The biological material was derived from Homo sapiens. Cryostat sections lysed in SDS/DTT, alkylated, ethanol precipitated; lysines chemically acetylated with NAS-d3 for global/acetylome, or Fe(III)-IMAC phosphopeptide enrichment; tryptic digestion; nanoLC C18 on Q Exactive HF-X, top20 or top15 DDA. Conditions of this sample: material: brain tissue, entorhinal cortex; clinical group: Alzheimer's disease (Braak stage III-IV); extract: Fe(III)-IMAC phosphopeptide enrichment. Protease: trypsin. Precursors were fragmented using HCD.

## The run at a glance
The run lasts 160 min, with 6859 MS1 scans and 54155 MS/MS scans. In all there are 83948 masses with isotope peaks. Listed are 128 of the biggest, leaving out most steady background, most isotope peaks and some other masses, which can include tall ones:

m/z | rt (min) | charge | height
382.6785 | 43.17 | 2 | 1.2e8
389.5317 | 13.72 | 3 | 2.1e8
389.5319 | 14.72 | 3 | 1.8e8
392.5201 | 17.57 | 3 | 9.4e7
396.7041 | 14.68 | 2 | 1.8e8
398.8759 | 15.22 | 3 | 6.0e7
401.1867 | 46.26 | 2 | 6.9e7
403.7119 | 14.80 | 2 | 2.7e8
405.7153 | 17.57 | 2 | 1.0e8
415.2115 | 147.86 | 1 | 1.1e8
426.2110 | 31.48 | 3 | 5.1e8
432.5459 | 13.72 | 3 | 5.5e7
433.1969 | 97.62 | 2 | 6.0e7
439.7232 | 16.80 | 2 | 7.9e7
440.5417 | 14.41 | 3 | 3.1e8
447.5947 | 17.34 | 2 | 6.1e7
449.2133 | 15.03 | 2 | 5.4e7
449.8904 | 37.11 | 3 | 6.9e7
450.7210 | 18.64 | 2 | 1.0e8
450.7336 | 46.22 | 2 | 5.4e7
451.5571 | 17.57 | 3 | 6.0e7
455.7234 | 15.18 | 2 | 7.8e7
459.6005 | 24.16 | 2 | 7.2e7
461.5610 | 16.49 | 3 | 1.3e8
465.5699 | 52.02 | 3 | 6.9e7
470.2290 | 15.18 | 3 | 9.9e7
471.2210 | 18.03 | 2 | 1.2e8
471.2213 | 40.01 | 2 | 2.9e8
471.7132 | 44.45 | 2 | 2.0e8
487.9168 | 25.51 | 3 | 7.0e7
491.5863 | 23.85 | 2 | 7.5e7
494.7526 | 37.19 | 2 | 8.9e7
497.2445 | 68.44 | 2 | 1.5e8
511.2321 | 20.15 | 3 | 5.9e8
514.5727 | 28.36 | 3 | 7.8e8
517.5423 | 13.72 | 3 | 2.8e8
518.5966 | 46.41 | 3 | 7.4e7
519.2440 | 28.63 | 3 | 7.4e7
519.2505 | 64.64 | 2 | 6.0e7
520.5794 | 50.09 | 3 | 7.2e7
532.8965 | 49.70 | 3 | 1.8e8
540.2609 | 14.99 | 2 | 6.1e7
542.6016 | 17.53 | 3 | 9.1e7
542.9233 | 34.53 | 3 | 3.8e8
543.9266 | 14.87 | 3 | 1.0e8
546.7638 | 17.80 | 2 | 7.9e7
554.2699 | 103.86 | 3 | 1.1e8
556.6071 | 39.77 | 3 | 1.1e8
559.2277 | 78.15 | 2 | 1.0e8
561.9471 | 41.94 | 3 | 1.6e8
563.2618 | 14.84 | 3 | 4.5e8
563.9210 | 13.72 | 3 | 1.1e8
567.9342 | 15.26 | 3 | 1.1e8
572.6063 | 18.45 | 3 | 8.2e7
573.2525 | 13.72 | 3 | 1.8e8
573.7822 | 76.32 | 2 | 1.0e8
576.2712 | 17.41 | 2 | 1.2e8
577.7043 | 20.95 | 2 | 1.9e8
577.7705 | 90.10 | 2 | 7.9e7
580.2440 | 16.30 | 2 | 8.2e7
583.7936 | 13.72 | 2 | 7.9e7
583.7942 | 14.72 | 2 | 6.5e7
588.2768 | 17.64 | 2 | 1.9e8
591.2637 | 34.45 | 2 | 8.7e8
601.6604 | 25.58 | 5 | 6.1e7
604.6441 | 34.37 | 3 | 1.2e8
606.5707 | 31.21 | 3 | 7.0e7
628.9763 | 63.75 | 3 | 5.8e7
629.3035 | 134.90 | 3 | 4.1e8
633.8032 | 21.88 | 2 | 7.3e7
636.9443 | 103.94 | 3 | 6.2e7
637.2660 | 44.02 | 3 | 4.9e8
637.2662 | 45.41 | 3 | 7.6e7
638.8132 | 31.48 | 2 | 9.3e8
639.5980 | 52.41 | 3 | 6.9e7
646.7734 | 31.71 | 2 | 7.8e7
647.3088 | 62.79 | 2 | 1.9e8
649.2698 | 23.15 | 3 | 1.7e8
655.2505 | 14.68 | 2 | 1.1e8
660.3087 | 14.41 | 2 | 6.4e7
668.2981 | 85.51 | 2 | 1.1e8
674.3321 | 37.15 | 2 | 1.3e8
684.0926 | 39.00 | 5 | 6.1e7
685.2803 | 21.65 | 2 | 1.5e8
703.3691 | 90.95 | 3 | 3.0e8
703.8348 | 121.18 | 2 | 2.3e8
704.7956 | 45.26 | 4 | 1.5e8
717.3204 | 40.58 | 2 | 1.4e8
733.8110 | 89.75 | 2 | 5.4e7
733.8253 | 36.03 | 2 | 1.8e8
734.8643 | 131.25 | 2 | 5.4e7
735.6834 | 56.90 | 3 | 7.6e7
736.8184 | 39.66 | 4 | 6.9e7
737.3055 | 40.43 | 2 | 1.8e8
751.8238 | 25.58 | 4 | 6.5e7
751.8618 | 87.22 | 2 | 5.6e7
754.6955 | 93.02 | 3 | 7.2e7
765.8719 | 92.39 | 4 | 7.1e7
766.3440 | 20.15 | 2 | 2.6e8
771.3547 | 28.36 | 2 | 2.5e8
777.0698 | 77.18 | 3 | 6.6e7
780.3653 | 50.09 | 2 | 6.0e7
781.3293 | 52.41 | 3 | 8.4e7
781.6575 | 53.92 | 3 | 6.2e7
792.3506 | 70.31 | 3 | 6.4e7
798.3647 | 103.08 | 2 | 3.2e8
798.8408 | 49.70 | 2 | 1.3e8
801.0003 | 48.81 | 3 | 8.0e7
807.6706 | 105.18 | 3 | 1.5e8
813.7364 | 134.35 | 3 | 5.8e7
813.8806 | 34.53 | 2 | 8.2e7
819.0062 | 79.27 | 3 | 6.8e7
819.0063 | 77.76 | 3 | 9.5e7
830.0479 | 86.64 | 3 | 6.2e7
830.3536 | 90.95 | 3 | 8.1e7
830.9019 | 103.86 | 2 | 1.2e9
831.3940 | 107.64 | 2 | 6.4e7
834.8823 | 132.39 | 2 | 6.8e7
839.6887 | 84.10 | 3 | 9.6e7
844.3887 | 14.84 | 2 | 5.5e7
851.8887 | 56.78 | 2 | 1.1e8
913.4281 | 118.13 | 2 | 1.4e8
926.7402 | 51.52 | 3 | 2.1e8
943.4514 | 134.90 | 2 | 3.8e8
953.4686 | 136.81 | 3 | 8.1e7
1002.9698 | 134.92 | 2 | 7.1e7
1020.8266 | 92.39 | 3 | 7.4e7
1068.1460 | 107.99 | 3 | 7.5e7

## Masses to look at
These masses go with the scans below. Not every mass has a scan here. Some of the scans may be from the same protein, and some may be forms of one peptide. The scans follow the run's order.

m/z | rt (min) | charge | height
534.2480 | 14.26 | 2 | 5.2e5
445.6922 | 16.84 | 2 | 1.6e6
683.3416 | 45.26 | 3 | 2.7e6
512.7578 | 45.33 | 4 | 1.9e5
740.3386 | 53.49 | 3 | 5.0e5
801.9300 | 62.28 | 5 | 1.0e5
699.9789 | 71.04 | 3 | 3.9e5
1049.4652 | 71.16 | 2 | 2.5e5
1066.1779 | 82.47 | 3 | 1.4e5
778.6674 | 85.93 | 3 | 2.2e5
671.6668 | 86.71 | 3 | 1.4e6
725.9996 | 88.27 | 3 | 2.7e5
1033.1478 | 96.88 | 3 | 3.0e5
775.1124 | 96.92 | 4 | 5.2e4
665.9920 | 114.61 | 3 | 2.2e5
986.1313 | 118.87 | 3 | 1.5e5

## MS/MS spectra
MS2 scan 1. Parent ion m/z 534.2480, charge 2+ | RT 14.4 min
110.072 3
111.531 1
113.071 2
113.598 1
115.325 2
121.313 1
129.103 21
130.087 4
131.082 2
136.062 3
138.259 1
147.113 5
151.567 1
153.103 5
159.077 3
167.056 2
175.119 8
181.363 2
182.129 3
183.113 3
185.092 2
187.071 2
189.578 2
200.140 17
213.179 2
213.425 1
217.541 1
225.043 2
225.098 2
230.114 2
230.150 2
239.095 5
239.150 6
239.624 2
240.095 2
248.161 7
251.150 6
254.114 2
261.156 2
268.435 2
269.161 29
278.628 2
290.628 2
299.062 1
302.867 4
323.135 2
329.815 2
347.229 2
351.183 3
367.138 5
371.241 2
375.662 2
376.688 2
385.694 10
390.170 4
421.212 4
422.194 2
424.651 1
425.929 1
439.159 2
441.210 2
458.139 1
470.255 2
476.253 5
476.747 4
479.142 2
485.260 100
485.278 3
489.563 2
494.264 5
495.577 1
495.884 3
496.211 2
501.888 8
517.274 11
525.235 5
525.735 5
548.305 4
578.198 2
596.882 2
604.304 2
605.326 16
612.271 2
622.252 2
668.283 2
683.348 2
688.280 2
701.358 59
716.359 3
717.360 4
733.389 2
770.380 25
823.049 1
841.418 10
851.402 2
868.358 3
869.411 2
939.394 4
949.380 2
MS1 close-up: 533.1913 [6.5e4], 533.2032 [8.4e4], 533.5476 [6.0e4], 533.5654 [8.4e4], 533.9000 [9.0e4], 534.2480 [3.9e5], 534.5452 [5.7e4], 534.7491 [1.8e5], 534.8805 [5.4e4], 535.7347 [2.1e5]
Annotated peaks: 175.119 -> y1 +R | 517.274 -> y5 | 604.304 -> y6 +S | 701.358 -> y7 +P | 351.183 -> y7(2+) | 868.358 -> y8 +S(+79.97) | 939.394 -> y9 +A | 200.140 -> b2 +KA | 367.138 -> b3 +S(+79.97) | 683.348 -> y7-18 | 770.380 -> y8-98 | 385.694 -> y8-98(2+) | 841.418 -> y9-98 | 421.212 -> y9-98(2+) | 182.129 -> b2-18 | 183.113 -> b2-17 | 269.161 -> b3-98 | 485.260 -> prec-98(2+) | 525.735 -> prec-17(2+) | 131.082 -> int(SA-28) | 159.077 -> int(SA) | 185.092 -> int(PS)
First choice: KAS(+79.97)PSPSSAR
Reliability: 99%
From: Coiled-coil domain-containing protein 177 (CCDC177, Q9NQR7)

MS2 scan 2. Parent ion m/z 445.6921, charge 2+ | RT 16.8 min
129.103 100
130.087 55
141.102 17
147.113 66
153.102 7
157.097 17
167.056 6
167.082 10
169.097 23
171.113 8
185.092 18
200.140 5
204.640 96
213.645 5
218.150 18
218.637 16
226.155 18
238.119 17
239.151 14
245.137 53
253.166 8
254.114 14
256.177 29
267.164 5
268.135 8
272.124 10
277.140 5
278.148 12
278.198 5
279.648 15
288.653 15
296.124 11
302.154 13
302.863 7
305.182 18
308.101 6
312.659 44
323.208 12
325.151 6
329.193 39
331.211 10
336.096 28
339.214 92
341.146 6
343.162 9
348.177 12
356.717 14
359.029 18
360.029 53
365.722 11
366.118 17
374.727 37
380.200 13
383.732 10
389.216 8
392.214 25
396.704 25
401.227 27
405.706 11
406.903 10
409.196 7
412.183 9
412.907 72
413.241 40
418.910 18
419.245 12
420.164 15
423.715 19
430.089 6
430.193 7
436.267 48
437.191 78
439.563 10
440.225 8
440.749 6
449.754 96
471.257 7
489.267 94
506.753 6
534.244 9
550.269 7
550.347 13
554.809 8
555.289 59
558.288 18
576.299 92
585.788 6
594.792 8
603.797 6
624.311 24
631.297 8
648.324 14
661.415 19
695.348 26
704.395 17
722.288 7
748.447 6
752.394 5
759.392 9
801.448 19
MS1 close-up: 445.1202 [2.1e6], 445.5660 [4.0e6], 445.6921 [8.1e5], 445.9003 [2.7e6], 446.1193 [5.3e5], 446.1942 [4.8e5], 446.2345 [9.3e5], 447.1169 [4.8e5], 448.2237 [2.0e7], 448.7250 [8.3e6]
Annotated peaks: 329.193 -> y3 +PGR | 555.289 -> y5 +PE | 278.148 -> y5(2+) | 722.288 -> y6 +S(+79.97) | 169.097 -> b2 +PA | 336.096 -> b3 +S(+79.97) | 440.225 -> y4-18 | 624.311 -> y6-98 | 312.659 -> y6-98(2+) | 695.348 -> y7-98 | 348.177 -> y7-98(2+) | 238.119 -> b3-98 | 141.102 -> a2 | 308.101 -> a3 | 396.704 -> prec-98(2+)
First choice: PAS(+79.97)PEPGR
Reliability: 98%
From: Caskin-1 (CASKIN1, Q8WXD9)

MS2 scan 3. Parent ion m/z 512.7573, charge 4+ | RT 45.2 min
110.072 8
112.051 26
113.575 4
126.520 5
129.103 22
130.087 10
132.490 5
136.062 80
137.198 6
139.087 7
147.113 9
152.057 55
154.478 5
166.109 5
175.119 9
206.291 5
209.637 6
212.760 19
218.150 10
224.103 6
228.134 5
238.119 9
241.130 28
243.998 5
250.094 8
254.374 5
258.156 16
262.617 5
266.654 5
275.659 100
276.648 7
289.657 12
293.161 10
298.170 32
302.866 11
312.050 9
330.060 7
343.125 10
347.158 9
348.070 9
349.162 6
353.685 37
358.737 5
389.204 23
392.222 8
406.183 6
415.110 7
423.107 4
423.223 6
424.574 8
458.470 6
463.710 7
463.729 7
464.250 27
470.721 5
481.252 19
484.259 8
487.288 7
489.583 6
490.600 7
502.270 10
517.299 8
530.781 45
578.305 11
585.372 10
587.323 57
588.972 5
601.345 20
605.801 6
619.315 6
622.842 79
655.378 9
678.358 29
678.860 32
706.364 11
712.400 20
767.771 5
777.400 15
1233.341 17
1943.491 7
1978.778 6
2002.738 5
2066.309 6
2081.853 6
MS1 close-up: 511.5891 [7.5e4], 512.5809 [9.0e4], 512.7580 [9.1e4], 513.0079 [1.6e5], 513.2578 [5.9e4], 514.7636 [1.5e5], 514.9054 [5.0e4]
Annotated peaks: 147.113 -> y1 +K | 218.150 -> y2 +A | 487.288 -> y5 +PAT | 655.378 -> y7 +PA | 712.400 -> y8 +G | 502.270 -> y11(2+) +GPH | 530.781 -> y12(2+) +G | 587.323 -> y13(2+) +L | 622.842 -> y14(2+) +A | 490.600 -> y16(3+) +PQ | 258.156 -> b2 +TR | 129.103 -> y1-18 | 130.087 -> y1-17 | 678.358 -> y15-17(2+) | 241.130 -> b2-17 | 481.252 -> b5-98 | 578.305 -> b6-98 | 289.657 -> b6-98(2+) | 706.364 -> b7-98 | 353.685 -> b7-98(2+) | 777.400 -> b8-98 | 389.204 -> b8-98(2+) | 228.134 -> int(LGG) | 349.162 -> int(GGPH) | 110.072 -> imm(H) | 678.860 -> y15-17(2+) 13C
First choice: TRPGS(+79.97)PQALGGPHGPAPATAK
Reliability: 99%
From: Caskin-1 (CASKIN1, Q8WXD9)

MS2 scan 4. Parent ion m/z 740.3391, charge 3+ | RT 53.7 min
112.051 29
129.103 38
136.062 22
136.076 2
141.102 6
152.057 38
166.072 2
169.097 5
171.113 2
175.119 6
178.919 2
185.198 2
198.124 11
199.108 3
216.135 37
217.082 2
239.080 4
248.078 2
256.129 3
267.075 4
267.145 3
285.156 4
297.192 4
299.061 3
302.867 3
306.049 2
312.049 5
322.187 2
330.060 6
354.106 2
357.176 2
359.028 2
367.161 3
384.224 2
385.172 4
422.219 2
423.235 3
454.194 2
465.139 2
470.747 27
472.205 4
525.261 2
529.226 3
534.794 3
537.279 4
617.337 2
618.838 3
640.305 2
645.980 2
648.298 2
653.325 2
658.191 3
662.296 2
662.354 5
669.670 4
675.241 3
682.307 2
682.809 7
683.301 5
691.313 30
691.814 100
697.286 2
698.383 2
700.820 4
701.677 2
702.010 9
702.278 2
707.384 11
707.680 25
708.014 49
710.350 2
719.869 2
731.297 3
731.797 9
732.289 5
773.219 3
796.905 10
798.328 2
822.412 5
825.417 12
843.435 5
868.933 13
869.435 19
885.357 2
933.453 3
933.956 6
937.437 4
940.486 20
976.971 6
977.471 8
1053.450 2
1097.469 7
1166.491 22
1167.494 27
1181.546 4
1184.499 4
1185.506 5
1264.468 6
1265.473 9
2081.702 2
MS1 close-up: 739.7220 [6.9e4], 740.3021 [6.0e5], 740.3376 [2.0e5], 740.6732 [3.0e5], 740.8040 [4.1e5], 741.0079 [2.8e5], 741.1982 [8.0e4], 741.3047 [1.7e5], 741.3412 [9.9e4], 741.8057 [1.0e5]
Annotated peaks: 175.119 -> y1 +R | 617.337 -> y7 | 843.435 -> y9 +PE | 422.219 -> y9(2+) | 940.486 -> y10 +P | 470.747 -> y10(2+) | 534.794 -> y11(2+) +K | 618.838 -> y13(2+) +PA | 662.354 -> y14(2+) +S | 719.869 -> y15(2+) +D | 796.905 -> y17(2+) +PG | 825.417 -> y18(2+) +G | 868.933 -> y19(2+) +S | 933.453 -> y20(2+) +E | 976.971 -> y21(2+) +S | 267.075 -> b2 +S(+79.97)V | 354.106 -> b3 +S | 169.097 -> b2-98 | 256.129 -> b3-98 | 385.172 -> b4-98 | 465.139 -> b4-18 | 472.205 -> b5-98 | 529.226 -> b6-98 | 683.301 -> b8-98 | 798.328 -> b9-98 | 885.357 -> b10-98 | 1053.450 -> b12-98 | 1181.546 -> b13-98 | 239.080 -> a2 | 707.680 -> prec-98(3+) | 297.192 -> int(PAK) | 384.224 -> int(SPAK) | 454.194 -> int(PGDSP) | 708.014 -> prec-98(3+) 13C | 869.435 -> y19(2+) 13C | 977.471 -> y21(2+) 13C
First choice: S(+79.97)VSESGPGDSPAKPPEGSAGVAR
Reliability: 99%
From: Caskin-1 (CASKIN1, Q8WXD9)

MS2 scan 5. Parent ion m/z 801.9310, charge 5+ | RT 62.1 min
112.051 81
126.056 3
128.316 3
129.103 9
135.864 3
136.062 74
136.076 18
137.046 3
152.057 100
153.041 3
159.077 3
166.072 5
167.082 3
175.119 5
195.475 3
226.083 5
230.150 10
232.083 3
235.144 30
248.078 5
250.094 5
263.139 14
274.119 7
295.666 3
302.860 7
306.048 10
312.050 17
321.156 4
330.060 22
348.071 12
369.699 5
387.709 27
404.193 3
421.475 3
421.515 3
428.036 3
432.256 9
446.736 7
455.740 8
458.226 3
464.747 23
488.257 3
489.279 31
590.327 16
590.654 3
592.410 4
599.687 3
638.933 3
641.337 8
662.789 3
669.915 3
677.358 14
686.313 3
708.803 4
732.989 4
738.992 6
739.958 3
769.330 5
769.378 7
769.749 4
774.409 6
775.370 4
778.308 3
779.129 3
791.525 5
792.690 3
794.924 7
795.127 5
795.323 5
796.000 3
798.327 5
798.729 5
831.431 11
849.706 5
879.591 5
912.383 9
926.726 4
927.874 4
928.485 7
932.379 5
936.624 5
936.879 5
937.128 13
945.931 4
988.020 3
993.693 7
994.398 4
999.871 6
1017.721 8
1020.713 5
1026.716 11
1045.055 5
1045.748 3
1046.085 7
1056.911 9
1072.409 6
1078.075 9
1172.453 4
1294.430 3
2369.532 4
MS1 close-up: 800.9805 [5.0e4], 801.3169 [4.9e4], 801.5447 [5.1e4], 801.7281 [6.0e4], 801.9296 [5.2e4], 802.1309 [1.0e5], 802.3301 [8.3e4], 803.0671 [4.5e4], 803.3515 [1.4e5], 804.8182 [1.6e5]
Annotated peaks: 175.119 -> y1 +R | 432.256 -> y4 +GSL | 489.279 -> y5 +G | 590.327 -> y6 +T | 295.666 -> y6(2+) | 677.358 -> y7 +S | 774.409 -> y8 +P | 387.709 -> y8(2+) | 831.431 -> y9 +G | 928.485 -> y10 +P | 464.747 -> y10(2+) | 849.706 -> y24(3+) | 1046.085 -> y29(3+) | 263.139 -> b2 +YV | 993.693 -> b25(3+) | 1026.716 -> b26(3+) +V | 1078.075 -> b28(3+) +PG | 455.740 -> y10-18(2+) | 235.144 -> a2 | 798.327 -> prec-18(5+) | 458.226 -> int(KDDV) | 136.076 -> imm(Y)
First choice: YVTKPNS(+79.97)DDEDDGDEKEDDEEDKDDVPGPSTGGSLR
Reliability: 65%
Competing matches: YVT(+79.97)KPNSDDEDDGDEKEDDEEDKDDVPGPSTGGSLR - 20%
The peaks do not settle the modification site.
From: Ubiquitin carboxyl-terminal hydrolase 11 (USP11, P51784)

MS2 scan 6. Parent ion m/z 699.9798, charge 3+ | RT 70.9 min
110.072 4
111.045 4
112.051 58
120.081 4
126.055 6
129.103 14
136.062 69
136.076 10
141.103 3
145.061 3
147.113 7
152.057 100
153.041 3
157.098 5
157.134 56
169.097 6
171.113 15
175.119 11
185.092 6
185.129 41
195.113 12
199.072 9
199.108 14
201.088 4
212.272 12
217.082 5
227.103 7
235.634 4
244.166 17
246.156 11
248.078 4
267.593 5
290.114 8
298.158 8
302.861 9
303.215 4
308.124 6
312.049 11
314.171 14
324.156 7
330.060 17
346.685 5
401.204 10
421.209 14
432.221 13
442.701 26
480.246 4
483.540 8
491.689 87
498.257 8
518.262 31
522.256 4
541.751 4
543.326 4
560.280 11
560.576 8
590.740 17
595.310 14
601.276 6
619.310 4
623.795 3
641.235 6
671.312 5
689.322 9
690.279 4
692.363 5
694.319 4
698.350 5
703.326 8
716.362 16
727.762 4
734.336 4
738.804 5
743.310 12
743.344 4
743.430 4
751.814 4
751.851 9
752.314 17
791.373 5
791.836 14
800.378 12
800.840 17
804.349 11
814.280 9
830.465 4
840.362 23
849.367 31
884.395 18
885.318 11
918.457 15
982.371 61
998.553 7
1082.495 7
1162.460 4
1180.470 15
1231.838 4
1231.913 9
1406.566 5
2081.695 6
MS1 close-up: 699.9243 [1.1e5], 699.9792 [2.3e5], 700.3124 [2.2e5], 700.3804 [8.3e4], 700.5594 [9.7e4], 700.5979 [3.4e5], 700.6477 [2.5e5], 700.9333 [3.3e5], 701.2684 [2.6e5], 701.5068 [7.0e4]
Annotated peaks: 147.113 -> y1 +K | 244.166 -> y2 +P | 814.280 -> y6 | 885.318 -> y7 +A | 982.371 -> y8 +P | 491.689 -> y8(2+) | 1180.470 -> y10 +PT | 590.740 -> y10(2+) | 1406.566 -> y12 +PE | 752.314 -> y13(2+) +P | 800.840 -> y14(2+) +P | 849.367 -> y15(2+) +P | 185.129 -> b2 +AI | 314.171 -> b3 +E | 401.204 -> b4 +S | 498.257 -> b5 +P | 595.310 -> b6 +P | 692.363 -> b7 +P | 918.457 -> b9 +PE | 129.103 -> y1-18 | 157.098 -> y3-98(2+) | 601.276 -> y5-98 | 884.395 -> y8-98 | 442.701 -> y8-98(2+) | 1082.495 -> y10-98 | 1162.460 -> y10-18 | 541.751 -> y10-98(2+) | 703.326 -> y13-98(2+) | 743.310 -> y13-18(2+) | 751.851 -> y14-98(2+) | 791.836 -> y14-18(2+) | 800.378 -> y15-98(2+) | 840.362 -> y15-18(2+) | 480.246 -> b5-18 | 157.134 -> a2 | 141.103 -> int(PA-28) | 169.097 -> int(PA) | 171.113 -> int(PT-28) | 185.092 -> int(SP) | 195.113 -> int(PP) | 199.072 -> int(ES-18) | 199.108 -> int(PT) | 217.082 -> int(ES) | 227.103 -> int(PE) | 324.156 -> int(PPE) | 421.209 -> int(PPPE) | 518.262 -> int(PPPPE) | 522.256 -> int(PPEPT) | 619.310 -> int(PPPEPT)
First choice: AIESPPPPEPTPADC(+57.02)QS(+79.97)PK
Reliability: 99%
From: Caskin-1 (CASKIN1, Q8WXD9)

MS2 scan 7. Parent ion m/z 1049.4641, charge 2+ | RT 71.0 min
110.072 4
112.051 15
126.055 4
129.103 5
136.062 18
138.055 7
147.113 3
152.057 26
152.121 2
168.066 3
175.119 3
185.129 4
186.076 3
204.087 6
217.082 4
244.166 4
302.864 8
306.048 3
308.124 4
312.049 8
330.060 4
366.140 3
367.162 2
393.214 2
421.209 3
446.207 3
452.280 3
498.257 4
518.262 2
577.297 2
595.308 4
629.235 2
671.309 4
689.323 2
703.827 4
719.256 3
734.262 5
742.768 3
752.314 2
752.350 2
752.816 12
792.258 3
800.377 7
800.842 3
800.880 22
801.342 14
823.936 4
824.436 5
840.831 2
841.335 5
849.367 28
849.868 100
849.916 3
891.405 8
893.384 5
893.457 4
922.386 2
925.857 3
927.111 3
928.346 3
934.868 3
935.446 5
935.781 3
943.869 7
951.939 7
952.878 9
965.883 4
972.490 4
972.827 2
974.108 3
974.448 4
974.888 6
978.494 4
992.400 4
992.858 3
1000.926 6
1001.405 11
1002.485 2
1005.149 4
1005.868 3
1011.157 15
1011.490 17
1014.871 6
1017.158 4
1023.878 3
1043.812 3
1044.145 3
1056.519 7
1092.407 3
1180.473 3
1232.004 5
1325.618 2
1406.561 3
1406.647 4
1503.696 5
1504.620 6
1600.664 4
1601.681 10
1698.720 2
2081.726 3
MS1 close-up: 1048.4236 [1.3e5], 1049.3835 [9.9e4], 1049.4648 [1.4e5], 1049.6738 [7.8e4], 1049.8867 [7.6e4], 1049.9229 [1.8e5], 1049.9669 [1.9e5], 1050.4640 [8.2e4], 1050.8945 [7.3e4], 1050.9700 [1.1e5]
The same neutral mass as scan 6, at another charge and at about the same time. Shared peaks include scan 6's b6, y1, y2, y10, y12, y13(2+), y14(2+) and y15(2+).
Annotated peaks: 147.113 -> y1 +K | 244.166 -> y2 +P | 1180.473 -> y10 | 1406.561 -> y12 +PE | 752.314 -> y13(2+) +P | 1600.664 -> y14 +P | 800.842 -> y14(2+) | 849.367 -> y15(2+) +P | 185.129 -> b2 +AI | 498.257 -> b5 +ESP | 595.308 -> b6 +P | 129.103 -> y1-18 | 800.377 -> y15-98(2+) | 577.297 -> b6-18
First choice: AIESPPPPEPTPADC(+57.02)QS(+79.97)PK
Reliability: 75%
Competing matches: AIESPPPPEPT(+79.97)PADC(+57.02)QSPK - 10%
The peaks do not settle the modification site.
From: Caskin-1 (CASKIN1, Q8WXD9)

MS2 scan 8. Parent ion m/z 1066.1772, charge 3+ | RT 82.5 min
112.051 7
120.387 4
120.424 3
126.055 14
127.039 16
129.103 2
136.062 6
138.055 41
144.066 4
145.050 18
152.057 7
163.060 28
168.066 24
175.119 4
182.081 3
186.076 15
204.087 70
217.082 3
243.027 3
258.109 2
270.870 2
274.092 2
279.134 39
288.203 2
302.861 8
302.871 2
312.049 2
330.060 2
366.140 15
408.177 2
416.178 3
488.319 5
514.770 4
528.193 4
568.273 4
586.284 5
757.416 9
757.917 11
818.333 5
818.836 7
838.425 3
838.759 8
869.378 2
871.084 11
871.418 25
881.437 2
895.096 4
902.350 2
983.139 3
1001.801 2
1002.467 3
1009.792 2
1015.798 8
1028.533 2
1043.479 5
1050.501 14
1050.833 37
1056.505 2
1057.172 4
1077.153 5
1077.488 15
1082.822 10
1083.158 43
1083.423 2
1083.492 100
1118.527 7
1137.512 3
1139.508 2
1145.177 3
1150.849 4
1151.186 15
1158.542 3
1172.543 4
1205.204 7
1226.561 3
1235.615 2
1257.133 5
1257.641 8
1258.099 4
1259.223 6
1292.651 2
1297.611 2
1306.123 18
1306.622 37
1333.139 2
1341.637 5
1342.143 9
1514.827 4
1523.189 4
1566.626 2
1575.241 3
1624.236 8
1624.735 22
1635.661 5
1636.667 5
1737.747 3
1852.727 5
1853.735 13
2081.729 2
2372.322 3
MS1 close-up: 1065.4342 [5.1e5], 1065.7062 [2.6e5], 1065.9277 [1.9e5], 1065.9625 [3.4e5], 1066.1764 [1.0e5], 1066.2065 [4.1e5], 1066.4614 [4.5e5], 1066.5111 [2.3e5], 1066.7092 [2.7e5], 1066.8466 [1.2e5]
Annotated peaks: 175.119 -> y1 +R | 1028.533 -> y9 | 514.770 -> y9(2+) | 1158.542 -> y21(2+) | 1306.123 -> y24(2+) +PPT | 1341.637 -> y25(2+) +A | 416.178 -> b4 | 586.284 -> b6 +VA | 881.437 -> b9 +PPT | 1257.133 -> y24-98(2+) | 1297.611 -> y24-17(2+) | 1292.651 -> y25-98(2+) | 1333.139 -> y25-17(2+) | 568.273 -> b6-18 | 1257.641 -> y24-98(2+) 13C | 1306.622 -> y24(2+) 13C | 1342.143 -> y25(2+) 13C
First choice: GTQEVAPPTPLTPTSHTANTS(+79.97)PRPVSGMER
Reliability: 35%
Competing matches: GTQEVAPPTPLTPTS(+79.97)HTANTSPRPVSGMER - 5%
The peaks do not settle the modification site.
From: Casein kinase I isoform delta (CSNK1D, P48730), if the peptide is right

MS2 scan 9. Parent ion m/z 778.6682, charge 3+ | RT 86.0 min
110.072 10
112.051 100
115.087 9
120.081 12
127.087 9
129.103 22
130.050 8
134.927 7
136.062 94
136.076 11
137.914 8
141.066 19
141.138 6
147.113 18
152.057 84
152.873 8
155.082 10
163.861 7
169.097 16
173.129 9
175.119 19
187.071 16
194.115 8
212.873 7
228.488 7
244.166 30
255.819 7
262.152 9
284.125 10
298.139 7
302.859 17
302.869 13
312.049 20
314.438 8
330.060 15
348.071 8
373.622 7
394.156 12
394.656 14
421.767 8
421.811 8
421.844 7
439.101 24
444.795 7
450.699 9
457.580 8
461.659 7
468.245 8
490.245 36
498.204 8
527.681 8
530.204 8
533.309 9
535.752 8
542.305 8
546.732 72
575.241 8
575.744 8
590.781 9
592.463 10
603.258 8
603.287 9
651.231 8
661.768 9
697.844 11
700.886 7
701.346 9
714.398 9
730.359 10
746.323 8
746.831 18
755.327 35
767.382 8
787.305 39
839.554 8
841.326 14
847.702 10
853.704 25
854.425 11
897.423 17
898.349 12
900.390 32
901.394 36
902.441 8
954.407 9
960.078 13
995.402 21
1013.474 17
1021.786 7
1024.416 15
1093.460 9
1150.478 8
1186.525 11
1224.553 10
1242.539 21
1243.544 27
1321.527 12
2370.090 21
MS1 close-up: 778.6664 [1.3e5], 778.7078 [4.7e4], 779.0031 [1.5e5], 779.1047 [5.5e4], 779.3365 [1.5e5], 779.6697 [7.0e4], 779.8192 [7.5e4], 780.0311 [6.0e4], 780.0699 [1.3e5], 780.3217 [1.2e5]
Annotated peaks: 175.119 -> y1 +R | 262.152 -> y2 +S | 490.245 -> y4 +PM | 841.326 -> y7 +PSS(+79.97) | 898.349 -> y8 +G | 995.402 -> y9 +P | 498.204 -> y9(2+) | 546.732 -> y10(2+) +P | 575.241 -> y11(2+) +G | 1321.527 -> y13 +GD | 530.204 -> b5 | 787.305 -> b7 +QE | 394.156 -> b7(2+) | 900.390 -> b8 +L | 450.699 -> b8(2+) | 1013.474 -> b9 +L | 535.752 -> b10(2+) +G | 1242.539 -> b12 +DG | 897.423 -> y9-98 | 110.072 -> imm(H) | 575.744 -> y11(2+) 13C | 901.394 -> b8 13C | 1243.544 -> b12 13C
First choice: HMSSSQELLGDGPPGPSS(+79.97)PMSR
Reliability: 85%
Competing matches: HMSSSQELLGDGPPGPS(+79.97)SPMSR - 15%
The peaks do not settle the modification site.
From: Caskin-1 (CASKIN1, Q8WXD9)

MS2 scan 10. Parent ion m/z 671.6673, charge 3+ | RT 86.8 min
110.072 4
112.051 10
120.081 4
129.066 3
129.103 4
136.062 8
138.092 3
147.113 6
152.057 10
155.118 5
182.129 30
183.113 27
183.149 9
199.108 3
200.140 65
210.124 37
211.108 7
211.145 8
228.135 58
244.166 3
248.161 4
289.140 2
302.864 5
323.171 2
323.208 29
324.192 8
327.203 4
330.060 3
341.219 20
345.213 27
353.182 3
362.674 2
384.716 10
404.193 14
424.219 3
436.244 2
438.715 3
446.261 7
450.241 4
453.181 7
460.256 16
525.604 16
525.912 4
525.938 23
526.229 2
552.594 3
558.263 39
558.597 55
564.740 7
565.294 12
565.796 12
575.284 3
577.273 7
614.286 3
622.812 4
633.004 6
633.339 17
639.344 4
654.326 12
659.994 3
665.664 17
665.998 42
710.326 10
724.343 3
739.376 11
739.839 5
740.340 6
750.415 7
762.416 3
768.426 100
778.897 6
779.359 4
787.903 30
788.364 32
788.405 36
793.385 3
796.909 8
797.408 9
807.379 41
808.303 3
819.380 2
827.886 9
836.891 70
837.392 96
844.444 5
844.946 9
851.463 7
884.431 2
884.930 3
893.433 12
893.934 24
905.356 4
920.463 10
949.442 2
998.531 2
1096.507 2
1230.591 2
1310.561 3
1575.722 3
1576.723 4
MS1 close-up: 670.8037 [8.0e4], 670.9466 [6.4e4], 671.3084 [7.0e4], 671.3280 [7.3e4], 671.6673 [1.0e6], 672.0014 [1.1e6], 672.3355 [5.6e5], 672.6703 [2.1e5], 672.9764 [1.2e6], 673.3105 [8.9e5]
Annotated peaks: 147.113 -> y1 +K | 248.161 -> y2 +T | 345.213 -> y3 +P | 446.261 -> y4 +T | 768.426 -> y7 +PPQ | 384.716 -> y7(2+) | 949.442 -> y8 +T(+79.97) | 1096.507 -> y9 +F | 739.839 -> y13(2+) | 1575.722 -> y14 +P | 788.364 -> y14(2+) | 836.891 -> y15(2+) +P | 558.263 -> y15(3+) | 893.433 -> y16(2+) +L | 228.135 -> b2 +QV | 341.219 -> b3 +L | 129.103 -> y1-18 | 327.203 -> y3-18 | 750.415 -> y7-18 | 851.463 -> y8-98 | 998.531 -> y9-98 | 739.376 -> y14-98(2+) | 779.359 -> y14-18(2+) | 787.903 -> y15-98(2+) | 827.886 -> y15-18(2+) | 844.444 -> y16-98(2+) | 884.431 -> y16-18(2+) | 210.124 -> b2-18 | 211.108 -> b2-17 | 323.208 -> b3-18 | 324.192 -> b3-17 | 762.416 -> b8-18 | 450.241 -> b9-18(2+) | 614.286 -> b11-18(2+) | 200.140 -> a2 | 665.664 -> prec-18(3+) | 665.998 -> prec-17(3+) | 183.149 -> int(LP-28) | 199.108 -> int(TP) | 211.145 -> int(LP) | 323.171 -> int(PPQ) | 353.182 -> int(PPGT) | 424.219 -> int(PPQT) | 577.273 -> int(PPGTSH) | 110.072 -> imm(H) | 120.081 -> imm(F) | 558.597 -> y15(3+) 13C | 740.340 -> y13(2+) 13C | 788.405 -> y15-98(2+) 13C | 837.392 -> y15(2+) 13C | 844.946 -> y16-98(2+) 13C | 884.930 -> y16-18(2+) 13C | 893.934 -> y16(2+) 13C | 1576.723 -> y14 13C
First choice: QVLPPGTSHFT(+79.97)PPQTPTK
Reliability: 99%
From: Caskin-1 (CASKIN1, Q8WXD9)

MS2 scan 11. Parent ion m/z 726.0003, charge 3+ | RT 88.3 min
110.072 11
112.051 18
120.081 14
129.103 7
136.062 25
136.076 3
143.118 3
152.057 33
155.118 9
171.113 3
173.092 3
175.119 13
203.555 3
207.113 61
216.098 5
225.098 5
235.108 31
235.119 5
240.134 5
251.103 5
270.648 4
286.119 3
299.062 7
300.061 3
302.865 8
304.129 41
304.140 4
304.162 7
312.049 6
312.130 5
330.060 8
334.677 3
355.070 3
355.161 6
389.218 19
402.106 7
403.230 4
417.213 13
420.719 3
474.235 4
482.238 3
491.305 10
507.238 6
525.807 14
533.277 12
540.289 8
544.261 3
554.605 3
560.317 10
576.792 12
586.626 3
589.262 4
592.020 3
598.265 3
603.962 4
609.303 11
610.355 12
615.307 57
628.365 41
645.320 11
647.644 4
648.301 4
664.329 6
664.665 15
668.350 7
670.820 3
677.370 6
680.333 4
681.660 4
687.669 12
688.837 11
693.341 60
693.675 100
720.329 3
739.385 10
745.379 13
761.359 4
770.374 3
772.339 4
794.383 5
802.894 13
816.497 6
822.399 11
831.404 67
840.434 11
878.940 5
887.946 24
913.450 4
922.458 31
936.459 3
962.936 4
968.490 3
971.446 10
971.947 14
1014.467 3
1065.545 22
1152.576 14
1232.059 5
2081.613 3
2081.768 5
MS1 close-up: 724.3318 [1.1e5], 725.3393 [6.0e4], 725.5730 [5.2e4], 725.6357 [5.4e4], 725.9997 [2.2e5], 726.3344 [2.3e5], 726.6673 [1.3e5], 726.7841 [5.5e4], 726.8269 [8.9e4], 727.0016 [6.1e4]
Annotated peaks: 175.119 -> y1 +R | 304.162 -> y2 +E | 403.230 -> y3 +V | 540.289 -> y4 +H | 270.648 -> y4(2+) | 668.350 -> y5 +Q | 334.677 -> y5(2+) | 739.385 -> y6 +A | 840.434 -> y7 +T | 420.719 -> y7(2+) | 968.490 -> y8 +Q | 1065.545 -> y9 +P | 533.277 -> y9(2+) | 1152.576 -> y10 +S | 576.792 -> y10(2+) | 645.320 -> y11(2+) +H | 688.837 -> y12(2+) +S | 745.379 -> y13(2+) +L | 802.894 -> y14(2+) +D | 831.404 -> y15(2+) +G | 887.946 -> y16(2+) +L | 971.446 -> y17(2+) +S(+79.97) | 235.108 -> b2 +SF | 402.106 -> b3 +S(+79.97) | 794.383 -> y14-17(2+) | 822.399 -> y15-18(2+) | 878.940 -> y16-18(2+) | 922.458 -> y17-98(2+) | 962.936 -> y17-17(2+) | 304.129 -> b3-98 | 417.213 -> b4-98 | 474.235 -> b5-98 | 589.262 -> b6-98 | 507.238 -> b10-98(2+) | 207.113 -> a2 | 693.341 -> prec-98(3+) | 720.329 -> prec-17(3+) | 143.118 -> int(LG-28) | 171.113 -> int(LG) | 173.092 -> int(TA) | 225.098 -> int(SH) | 312.130 -> int(SHS) | 110.072 -> imm(H) | 120.081 -> imm(F) | 693.675 -> prec-98(3+) 13C | 971.947 -> y17(2+) 13C
First choice: SFS(+79.97)LGDLSHSPQTAQHVER
Reliability: 99%
From: Coiled-coil domain-containing protein 177 (CCDC177, Q9NQR7)

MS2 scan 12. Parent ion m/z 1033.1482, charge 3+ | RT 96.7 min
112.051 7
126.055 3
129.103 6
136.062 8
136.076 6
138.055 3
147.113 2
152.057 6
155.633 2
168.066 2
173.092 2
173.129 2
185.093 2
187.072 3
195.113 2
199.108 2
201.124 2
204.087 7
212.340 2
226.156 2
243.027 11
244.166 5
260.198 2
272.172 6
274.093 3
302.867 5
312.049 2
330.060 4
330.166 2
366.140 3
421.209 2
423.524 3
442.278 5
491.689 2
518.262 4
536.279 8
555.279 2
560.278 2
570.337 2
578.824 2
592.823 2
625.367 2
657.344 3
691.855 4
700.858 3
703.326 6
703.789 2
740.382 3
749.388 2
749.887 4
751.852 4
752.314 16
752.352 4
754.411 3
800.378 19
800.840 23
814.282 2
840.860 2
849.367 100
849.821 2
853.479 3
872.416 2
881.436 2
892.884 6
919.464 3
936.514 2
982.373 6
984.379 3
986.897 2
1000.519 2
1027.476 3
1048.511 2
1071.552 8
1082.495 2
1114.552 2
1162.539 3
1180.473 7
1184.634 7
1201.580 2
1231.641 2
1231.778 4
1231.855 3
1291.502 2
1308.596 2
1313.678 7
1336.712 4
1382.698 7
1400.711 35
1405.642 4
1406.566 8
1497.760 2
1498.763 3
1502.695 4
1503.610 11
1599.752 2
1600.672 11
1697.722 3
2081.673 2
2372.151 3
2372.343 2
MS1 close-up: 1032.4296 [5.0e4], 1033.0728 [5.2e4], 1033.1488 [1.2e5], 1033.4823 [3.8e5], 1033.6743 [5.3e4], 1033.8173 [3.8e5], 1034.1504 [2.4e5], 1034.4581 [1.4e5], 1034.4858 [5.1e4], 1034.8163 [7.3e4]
Relative to scan 6, the neutral mass is about 999.51 Da heavier. The peaks in common include that scan's y6, y8, y8(2+), y10, y12, y13(2+), y14(2+) and y15(2+). Moved by the same mass: scan 6's b2 to 1184.634 (b11 here), b3 to 1313.678 (b12 here), b4 to 1400.711 (b13 here), b5 to 1497.760 (b14 here).
Annotated peaks: 147.113 -> y1 +K | 244.166 -> y2 +P | 814.282 -> y6 | 982.373 -> y8 +PA | 491.689 -> y8(2+) | 1180.473 -> y10 +PT | 1406.566 -> y12 +PE | 703.789 -> y12(2+) | 1503.610 -> y13 +P | 752.314 -> y13(2+) | 1600.672 -> y14 +P | 800.840 -> y14(2+) | 1697.722 -> y15 +P | 849.367 -> y15(2+) | 892.884 -> y16(2+) +S | 625.367 -> b6 | 754.411 -> b7 +E | 853.479 -> b8 +V | 1000.519 -> b9 +M(+15.99) | 1071.552 -> b10 +A | 536.279 -> b10(2+) | 1184.634 -> b11 +I | 592.823 -> b11(2+) | 1313.678 -> b12 +E | 657.344 -> b12(2+) | 1400.711 -> b13 +S | 700.858 -> b13(2+) | 1497.760 -> b14 +P | 749.388 -> b14(2+) | 129.103 -> y1-18 | 226.156 -> y2-18 | 1082.495 -> y10-98 | 1291.502 -> y11-18 | 1308.596 -> y12-98 | 1405.642 -> y13-98 | 703.326 -> y13-98(2+) | 1502.695 -> y14-98 | 751.852 -> y14-98(2+) | 1599.752 -> y15-98 | 800.378 -> y15-98(2+) | 840.860 -> y15-17(2+) | 936.514 -> b9-64 | 1336.712 -> b13-64 | 1382.698 -> b13-18 | 691.855 -> b13-18(2+) | 740.382 -> b14-18(2+) | 1027.476 -> prec-17(3+) | 173.129 -> int(SL-28) | 185.093 -> int(SP) | 187.072 -> int(AD) | 195.113 -> int(PP) | 199.108 -> int(PT) | 201.124 -> int(SL) | 330.166 -> int(SLE) | 421.209 -> int(PPPE) | 518.262 -> int(PPPPE) | 555.279 -> int(PQSLE) | 752.352 -> y14-98(2+) 13C | 1498.763 -> b14 13C
First choice: KAPQSLEVM(+15.99)AIESPPPPEPTPADC(+57.02)QS(+79.97)PK
Reliability: 99%
From: Caskin-1 (CASKIN1, Q8WXD9)

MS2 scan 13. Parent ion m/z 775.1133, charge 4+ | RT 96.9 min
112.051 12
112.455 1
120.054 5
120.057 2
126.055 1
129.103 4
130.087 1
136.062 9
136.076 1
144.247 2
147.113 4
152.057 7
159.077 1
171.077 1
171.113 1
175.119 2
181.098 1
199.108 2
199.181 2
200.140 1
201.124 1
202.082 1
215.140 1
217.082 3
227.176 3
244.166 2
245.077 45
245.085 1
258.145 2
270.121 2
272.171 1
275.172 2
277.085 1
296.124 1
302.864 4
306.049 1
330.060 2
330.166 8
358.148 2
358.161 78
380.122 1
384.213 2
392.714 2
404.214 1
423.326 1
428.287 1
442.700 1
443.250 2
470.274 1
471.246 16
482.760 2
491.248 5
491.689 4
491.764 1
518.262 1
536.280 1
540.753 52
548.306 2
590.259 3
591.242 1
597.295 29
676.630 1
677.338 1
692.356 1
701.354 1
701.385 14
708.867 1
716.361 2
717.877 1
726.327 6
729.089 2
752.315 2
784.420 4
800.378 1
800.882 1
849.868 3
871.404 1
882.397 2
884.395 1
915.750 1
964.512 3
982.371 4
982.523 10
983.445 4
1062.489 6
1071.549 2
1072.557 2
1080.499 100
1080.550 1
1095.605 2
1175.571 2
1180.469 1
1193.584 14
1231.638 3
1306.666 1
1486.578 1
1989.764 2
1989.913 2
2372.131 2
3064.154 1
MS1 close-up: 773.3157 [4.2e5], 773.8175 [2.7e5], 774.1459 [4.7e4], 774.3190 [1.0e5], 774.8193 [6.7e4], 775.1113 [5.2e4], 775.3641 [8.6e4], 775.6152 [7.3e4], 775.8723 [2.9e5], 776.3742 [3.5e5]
The same neutral mass as scan 12, at another charge and at about the same time. Shared peaks include scan 12's b10, b10(2+), y1, y2, y8, y8(2+), y10 and y13(2+).
Annotated peaks: 147.113 -> y1 +K | 244.166 -> y2 +P | 982.371 -> y8 | 491.689 -> y8(2+) | 1180.469 -> y10 +PT | 752.315 -> y13(2+) +PPE | 200.140 -> b2 +KA | 1071.549 -> b10 | 536.280 -> b10(2+) | 129.103 -> y1-18 | 130.087 -> y1-17 | 884.395 -> y8-98 | 442.700 -> y8-98(2+) | 800.378 -> y15-98(2+) | 800.882 -> y15-98(2+) 13C | 1072.557 -> b10 13C
First choice: KAPQSLEVM(+15.99)AIESPPPPEPTPADC(+57.02)QS(+79.97)PK
Reliability: 90%
From: Caskin-1 (CASKIN1, Q8WXD9)

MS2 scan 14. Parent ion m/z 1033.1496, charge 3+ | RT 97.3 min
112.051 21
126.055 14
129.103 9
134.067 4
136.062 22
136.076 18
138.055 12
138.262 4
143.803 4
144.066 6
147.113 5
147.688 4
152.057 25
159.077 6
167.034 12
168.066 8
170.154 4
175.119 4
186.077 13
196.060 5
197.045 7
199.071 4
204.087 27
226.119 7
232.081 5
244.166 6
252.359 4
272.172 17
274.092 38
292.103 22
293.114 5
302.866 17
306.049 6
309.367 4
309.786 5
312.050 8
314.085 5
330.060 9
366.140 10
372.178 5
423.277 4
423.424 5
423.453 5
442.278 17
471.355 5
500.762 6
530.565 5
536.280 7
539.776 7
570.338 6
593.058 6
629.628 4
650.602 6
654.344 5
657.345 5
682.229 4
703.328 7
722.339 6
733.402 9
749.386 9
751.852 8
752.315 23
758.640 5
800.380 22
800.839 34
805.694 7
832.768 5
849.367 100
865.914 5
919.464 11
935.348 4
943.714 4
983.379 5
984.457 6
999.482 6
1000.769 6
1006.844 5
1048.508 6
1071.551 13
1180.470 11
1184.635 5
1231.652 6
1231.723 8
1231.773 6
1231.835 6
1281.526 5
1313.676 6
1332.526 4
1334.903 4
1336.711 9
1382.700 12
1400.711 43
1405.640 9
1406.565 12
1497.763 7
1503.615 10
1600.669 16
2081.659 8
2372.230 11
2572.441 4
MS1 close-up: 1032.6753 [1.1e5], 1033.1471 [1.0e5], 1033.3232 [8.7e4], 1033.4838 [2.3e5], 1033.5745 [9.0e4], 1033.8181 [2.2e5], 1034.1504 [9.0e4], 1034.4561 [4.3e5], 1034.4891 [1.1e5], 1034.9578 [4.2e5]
Same neutral mass as scan 13, in a different charge state and at about the same time. Recurring here: scan 13's b10, b10(2+), y1, y2, y10 and y13(2+).
Annotated peaks: 147.113 -> y1 +K | 244.166 -> y2 +P | 1180.470 -> y10 | 1406.565 -> y12 +PE | 1503.615 -> y13 +P | 752.315 -> y13(2+) | 1600.669 -> y14 +P | 800.839 -> y14(2+) | 849.367 -> y15(2+) +P | 500.762 -> b9(2+) | 1071.551 -> b10 +A | 536.280 -> b10(2+) | 1184.635 -> b11 +I | 1313.676 -> b12 +E | 657.345 -> b12(2+) | 1400.711 -> b13 +S | 1497.763 -> b14 +P | 749.386 -> b14(2+) | 129.103 -> y1-18 | 682.229 -> y5-17 | 1405.640 -> y13-98 | 703.328 -> y13-98(2+) | 751.852 -> y14-98(2+) | 800.380 -> y15-98(2+) | 1336.711 -> b13-64 | 1382.700 -> b13-18 | 654.344 -> int(PQSLEV)
First choice: KAPQSLEVM(+15.99)AIESPPPPEPTPADC(+57.02)QS(+79.97)PK
Reliability: 80%
Competing matches: KAPQSLEVM(+15.99)AIESPPPPEPT(+79.97)PADC(+57.02)QSPK - 10%
The peaks do not settle the modification site.
From: Caskin-1 (CASKIN1, Q8WXD9)

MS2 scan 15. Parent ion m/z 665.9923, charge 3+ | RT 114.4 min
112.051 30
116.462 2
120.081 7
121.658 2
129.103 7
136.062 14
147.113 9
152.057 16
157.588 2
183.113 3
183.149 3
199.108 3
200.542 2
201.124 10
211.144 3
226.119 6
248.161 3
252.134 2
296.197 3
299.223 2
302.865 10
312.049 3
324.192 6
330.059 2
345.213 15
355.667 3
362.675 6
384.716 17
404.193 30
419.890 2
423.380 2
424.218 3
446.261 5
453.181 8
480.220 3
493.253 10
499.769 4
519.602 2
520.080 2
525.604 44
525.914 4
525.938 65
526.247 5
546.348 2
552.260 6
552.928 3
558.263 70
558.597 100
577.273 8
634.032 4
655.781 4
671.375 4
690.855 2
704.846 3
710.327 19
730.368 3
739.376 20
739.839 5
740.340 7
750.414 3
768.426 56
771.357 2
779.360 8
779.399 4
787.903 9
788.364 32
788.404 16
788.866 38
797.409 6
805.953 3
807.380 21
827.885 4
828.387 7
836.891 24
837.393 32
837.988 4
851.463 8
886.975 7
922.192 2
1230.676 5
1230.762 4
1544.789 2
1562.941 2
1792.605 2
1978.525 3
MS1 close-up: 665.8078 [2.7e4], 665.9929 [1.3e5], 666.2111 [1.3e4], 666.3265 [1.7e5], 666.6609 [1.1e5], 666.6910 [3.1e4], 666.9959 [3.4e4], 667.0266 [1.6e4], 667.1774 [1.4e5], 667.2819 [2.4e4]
Compared with scan 10, the neutral mass is about 17.02 Da lighter. Shared peaks include scan 10's y3, y4, y7, y7(2+), y13(2+), y14(2+), y15(2+) and y15(3+). Shifted by that mass: that scan's b3 to 324.192.
Annotated peaks: 147.113 -> y1 +K | 248.161 -> y2 +T | 345.213 -> y3 +P | 446.261 -> y4 +T | 671.375 -> y6 +PQ | 768.426 -> y7 +P | 384.716 -> y7(2+) | 739.839 -> y13(2+) | 788.364 -> y14(2+) +P | 836.891 -> y15(2+) +P | 558.263 -> y15(3+) | 324.192 -> b3 +(-17.03)-QVL | 129.103 -> y1-18 | 750.414 -> y7-18 | 851.463 -> y8-98 | 499.769 -> y9-98(2+) | 690.855 -> y13-98(2+) | 739.376 -> y14-98(2+) | 779.360 -> y14-18(2+) | 787.903 -> y15-98(2+) | 827.885 -> y15-18(2+) | 183.113 -> a2 | 296.197 -> a3 | 252.134 -> int(PPG) | 424.218 -> int(PPQT) | 480.220 -> int(PGTSH) | 577.273 -> int(PPGTSH) | 120.081 -> imm(F) | 558.597 -> y15(3+) 13C | 740.340 -> y13(2+) 13C | 788.404 -> y15-98(2+) 13C | 788.866 -> y14(2+) 13C | 828.387 -> y15-18(2+) 13C | 837.393 -> y15(2+) 13C
First choice: (-17.03)-QVLPPGTSHFT(+79.97)PPQTPTK
Reliability: 98%
From: Caskin-1 (CASKIN1, Q8WXD9)

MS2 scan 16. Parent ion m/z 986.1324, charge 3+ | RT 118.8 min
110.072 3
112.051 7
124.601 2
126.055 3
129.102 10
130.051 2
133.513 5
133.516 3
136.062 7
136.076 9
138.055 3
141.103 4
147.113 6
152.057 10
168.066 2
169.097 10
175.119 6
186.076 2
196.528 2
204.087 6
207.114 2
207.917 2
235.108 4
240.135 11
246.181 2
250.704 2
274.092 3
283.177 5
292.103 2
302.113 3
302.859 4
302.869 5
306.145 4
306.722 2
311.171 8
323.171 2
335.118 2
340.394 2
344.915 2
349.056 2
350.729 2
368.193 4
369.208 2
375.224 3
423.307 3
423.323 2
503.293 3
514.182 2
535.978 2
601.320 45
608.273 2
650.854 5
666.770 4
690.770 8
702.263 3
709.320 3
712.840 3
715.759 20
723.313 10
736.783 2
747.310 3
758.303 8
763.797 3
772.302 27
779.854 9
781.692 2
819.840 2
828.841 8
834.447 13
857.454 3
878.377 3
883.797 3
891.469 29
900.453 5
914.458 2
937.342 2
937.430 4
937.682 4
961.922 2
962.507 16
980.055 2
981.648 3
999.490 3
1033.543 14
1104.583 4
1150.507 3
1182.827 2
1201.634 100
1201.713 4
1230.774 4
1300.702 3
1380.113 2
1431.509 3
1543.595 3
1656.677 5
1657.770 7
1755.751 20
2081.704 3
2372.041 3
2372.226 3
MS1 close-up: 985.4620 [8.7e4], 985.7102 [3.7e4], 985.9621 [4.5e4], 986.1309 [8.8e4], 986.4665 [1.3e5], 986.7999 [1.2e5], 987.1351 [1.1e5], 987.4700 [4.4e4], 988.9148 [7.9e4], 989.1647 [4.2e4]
Annotated peaks: 175.119 -> y1 +R | 503.293 -> y4 +TVQ | 834.447 -> y7 +PYA | 891.469 -> y8 +G | 962.507 -> y9 +A | 1033.543 -> y10 +A | 1104.583 -> y11 +A | 1201.634 -> y12 +P | 601.320 -> y12(2+) | 1300.702 -> y13 +V | 650.854 -> y13(2+) | 235.108 -> b2 +YA | 306.145 -> b3 +A | 715.759 -> b12(2+) | 1543.595 -> b13 +L | 772.302 -> b13(2+) | 1656.677 -> b14 +L | 828.841 -> b14(2+) | 1755.751 -> b15 +V | 878.377 -> b15(2+) | 666.770 -> b12-98(2+) | 723.313 -> b13-98(2+) | 779.854 -> b14-98(2+) | 819.840 -> b14-18(2+) | 1657.770 -> b15-98 | 207.114 -> a2 | 141.103 -> int(PA-28) | 169.097 -> int(PA) | 240.135 -> int(PAA) | 311.171 -> int(PAAA) | 368.193 -> int(PAAAG) | 136.076 -> imm(Y)
First choice: YAAS(+79.97)DSEPERDELLVPAAAGPYATVQR
Reliability: 65%
Competing matches: YAASDS(+79.97)EPERDELLVPAAAGPYATVQR - 35%
The peaks do not settle the modification site.
From: Caskin-1 (CASKIN1, Q8WXD9)

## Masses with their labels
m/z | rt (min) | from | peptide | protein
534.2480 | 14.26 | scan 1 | KAS(+79.97)PSPSSAR | CCDC177
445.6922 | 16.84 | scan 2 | PAS(+79.97)PEPGR | CASKIN1
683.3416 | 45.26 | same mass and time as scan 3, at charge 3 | TRPGS(+79.97)PQALGGPHGPAPATAK | CASKIN1
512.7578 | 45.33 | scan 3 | TRPGS(+79.97)PQALGGPHGPAPATAK | CASKIN1
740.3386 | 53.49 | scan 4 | S(+79.97)VSESGPGDSPAKPPEGSAGVAR | CASKIN1
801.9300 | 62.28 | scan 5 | YVTKPNS(+79.97)DDEDDGDEKEDDEEDKDDVPGPSTGGSLR (site uncertain) | USP11
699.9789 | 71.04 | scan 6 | AIESPPPPEPTPADC(+57.02)QS(+79.97)PK | CASKIN1
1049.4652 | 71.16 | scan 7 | AIESPPPPEPTPADC(+57.02)QS(+79.97)PK (site uncertain) | CASKIN1
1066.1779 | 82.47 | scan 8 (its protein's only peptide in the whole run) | GTQEVAPPTPLTPTSHTANTS(+79.97)PRPVSGMER (only a guess) | CSNK1D, if the peptide is right (rests on one peptide)
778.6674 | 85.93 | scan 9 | HMSSSQELLGDGPPGPSS(+79.97)PMSR (site uncertain) | CASKIN1
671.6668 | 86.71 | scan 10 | QVLPPGTSHFT(+79.97)PPQTPTK | CASKIN1
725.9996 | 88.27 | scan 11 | SFS(+79.97)LGDLSHSPQTAQHVER | CCDC177
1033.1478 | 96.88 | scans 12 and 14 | KAPQSLEVM(+15.99)AIESPPPPEPTPADC(+57.02)QS(+79.97)PK | CASKIN1
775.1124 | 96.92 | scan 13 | KAPQSLEVM(+15.99)AIESPPPPEPTPADC(+57.02)QS(+79.97)PK | CASKIN1
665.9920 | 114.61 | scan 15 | (-17.03)-QVLPPGTSHFT(+79.97)PPQTPTK | CASKIN1
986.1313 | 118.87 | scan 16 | YAAS(+79.97)DSEPERDELLVPAAAGPYATVQR (site uncertain) | CASKIN1

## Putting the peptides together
- Scans 1 and 11: 2 peptides of Coiled-coil domain-containing protein 177 (CCDC177, Q9NQR7). These scans cover residues 207-216 and 302-320 of its 707 residues.
- Scans 2, 3, 4, 6, 7, 9, 10, 12, 13, 14, 15 and 16: 8 peptides of Caskin-1 (CASKIN1, Q8WXD9). These scans cover residues 423-445, 621-648, 702-723, 765-803, 886-912 and 1032-1039 of its 1431 residues.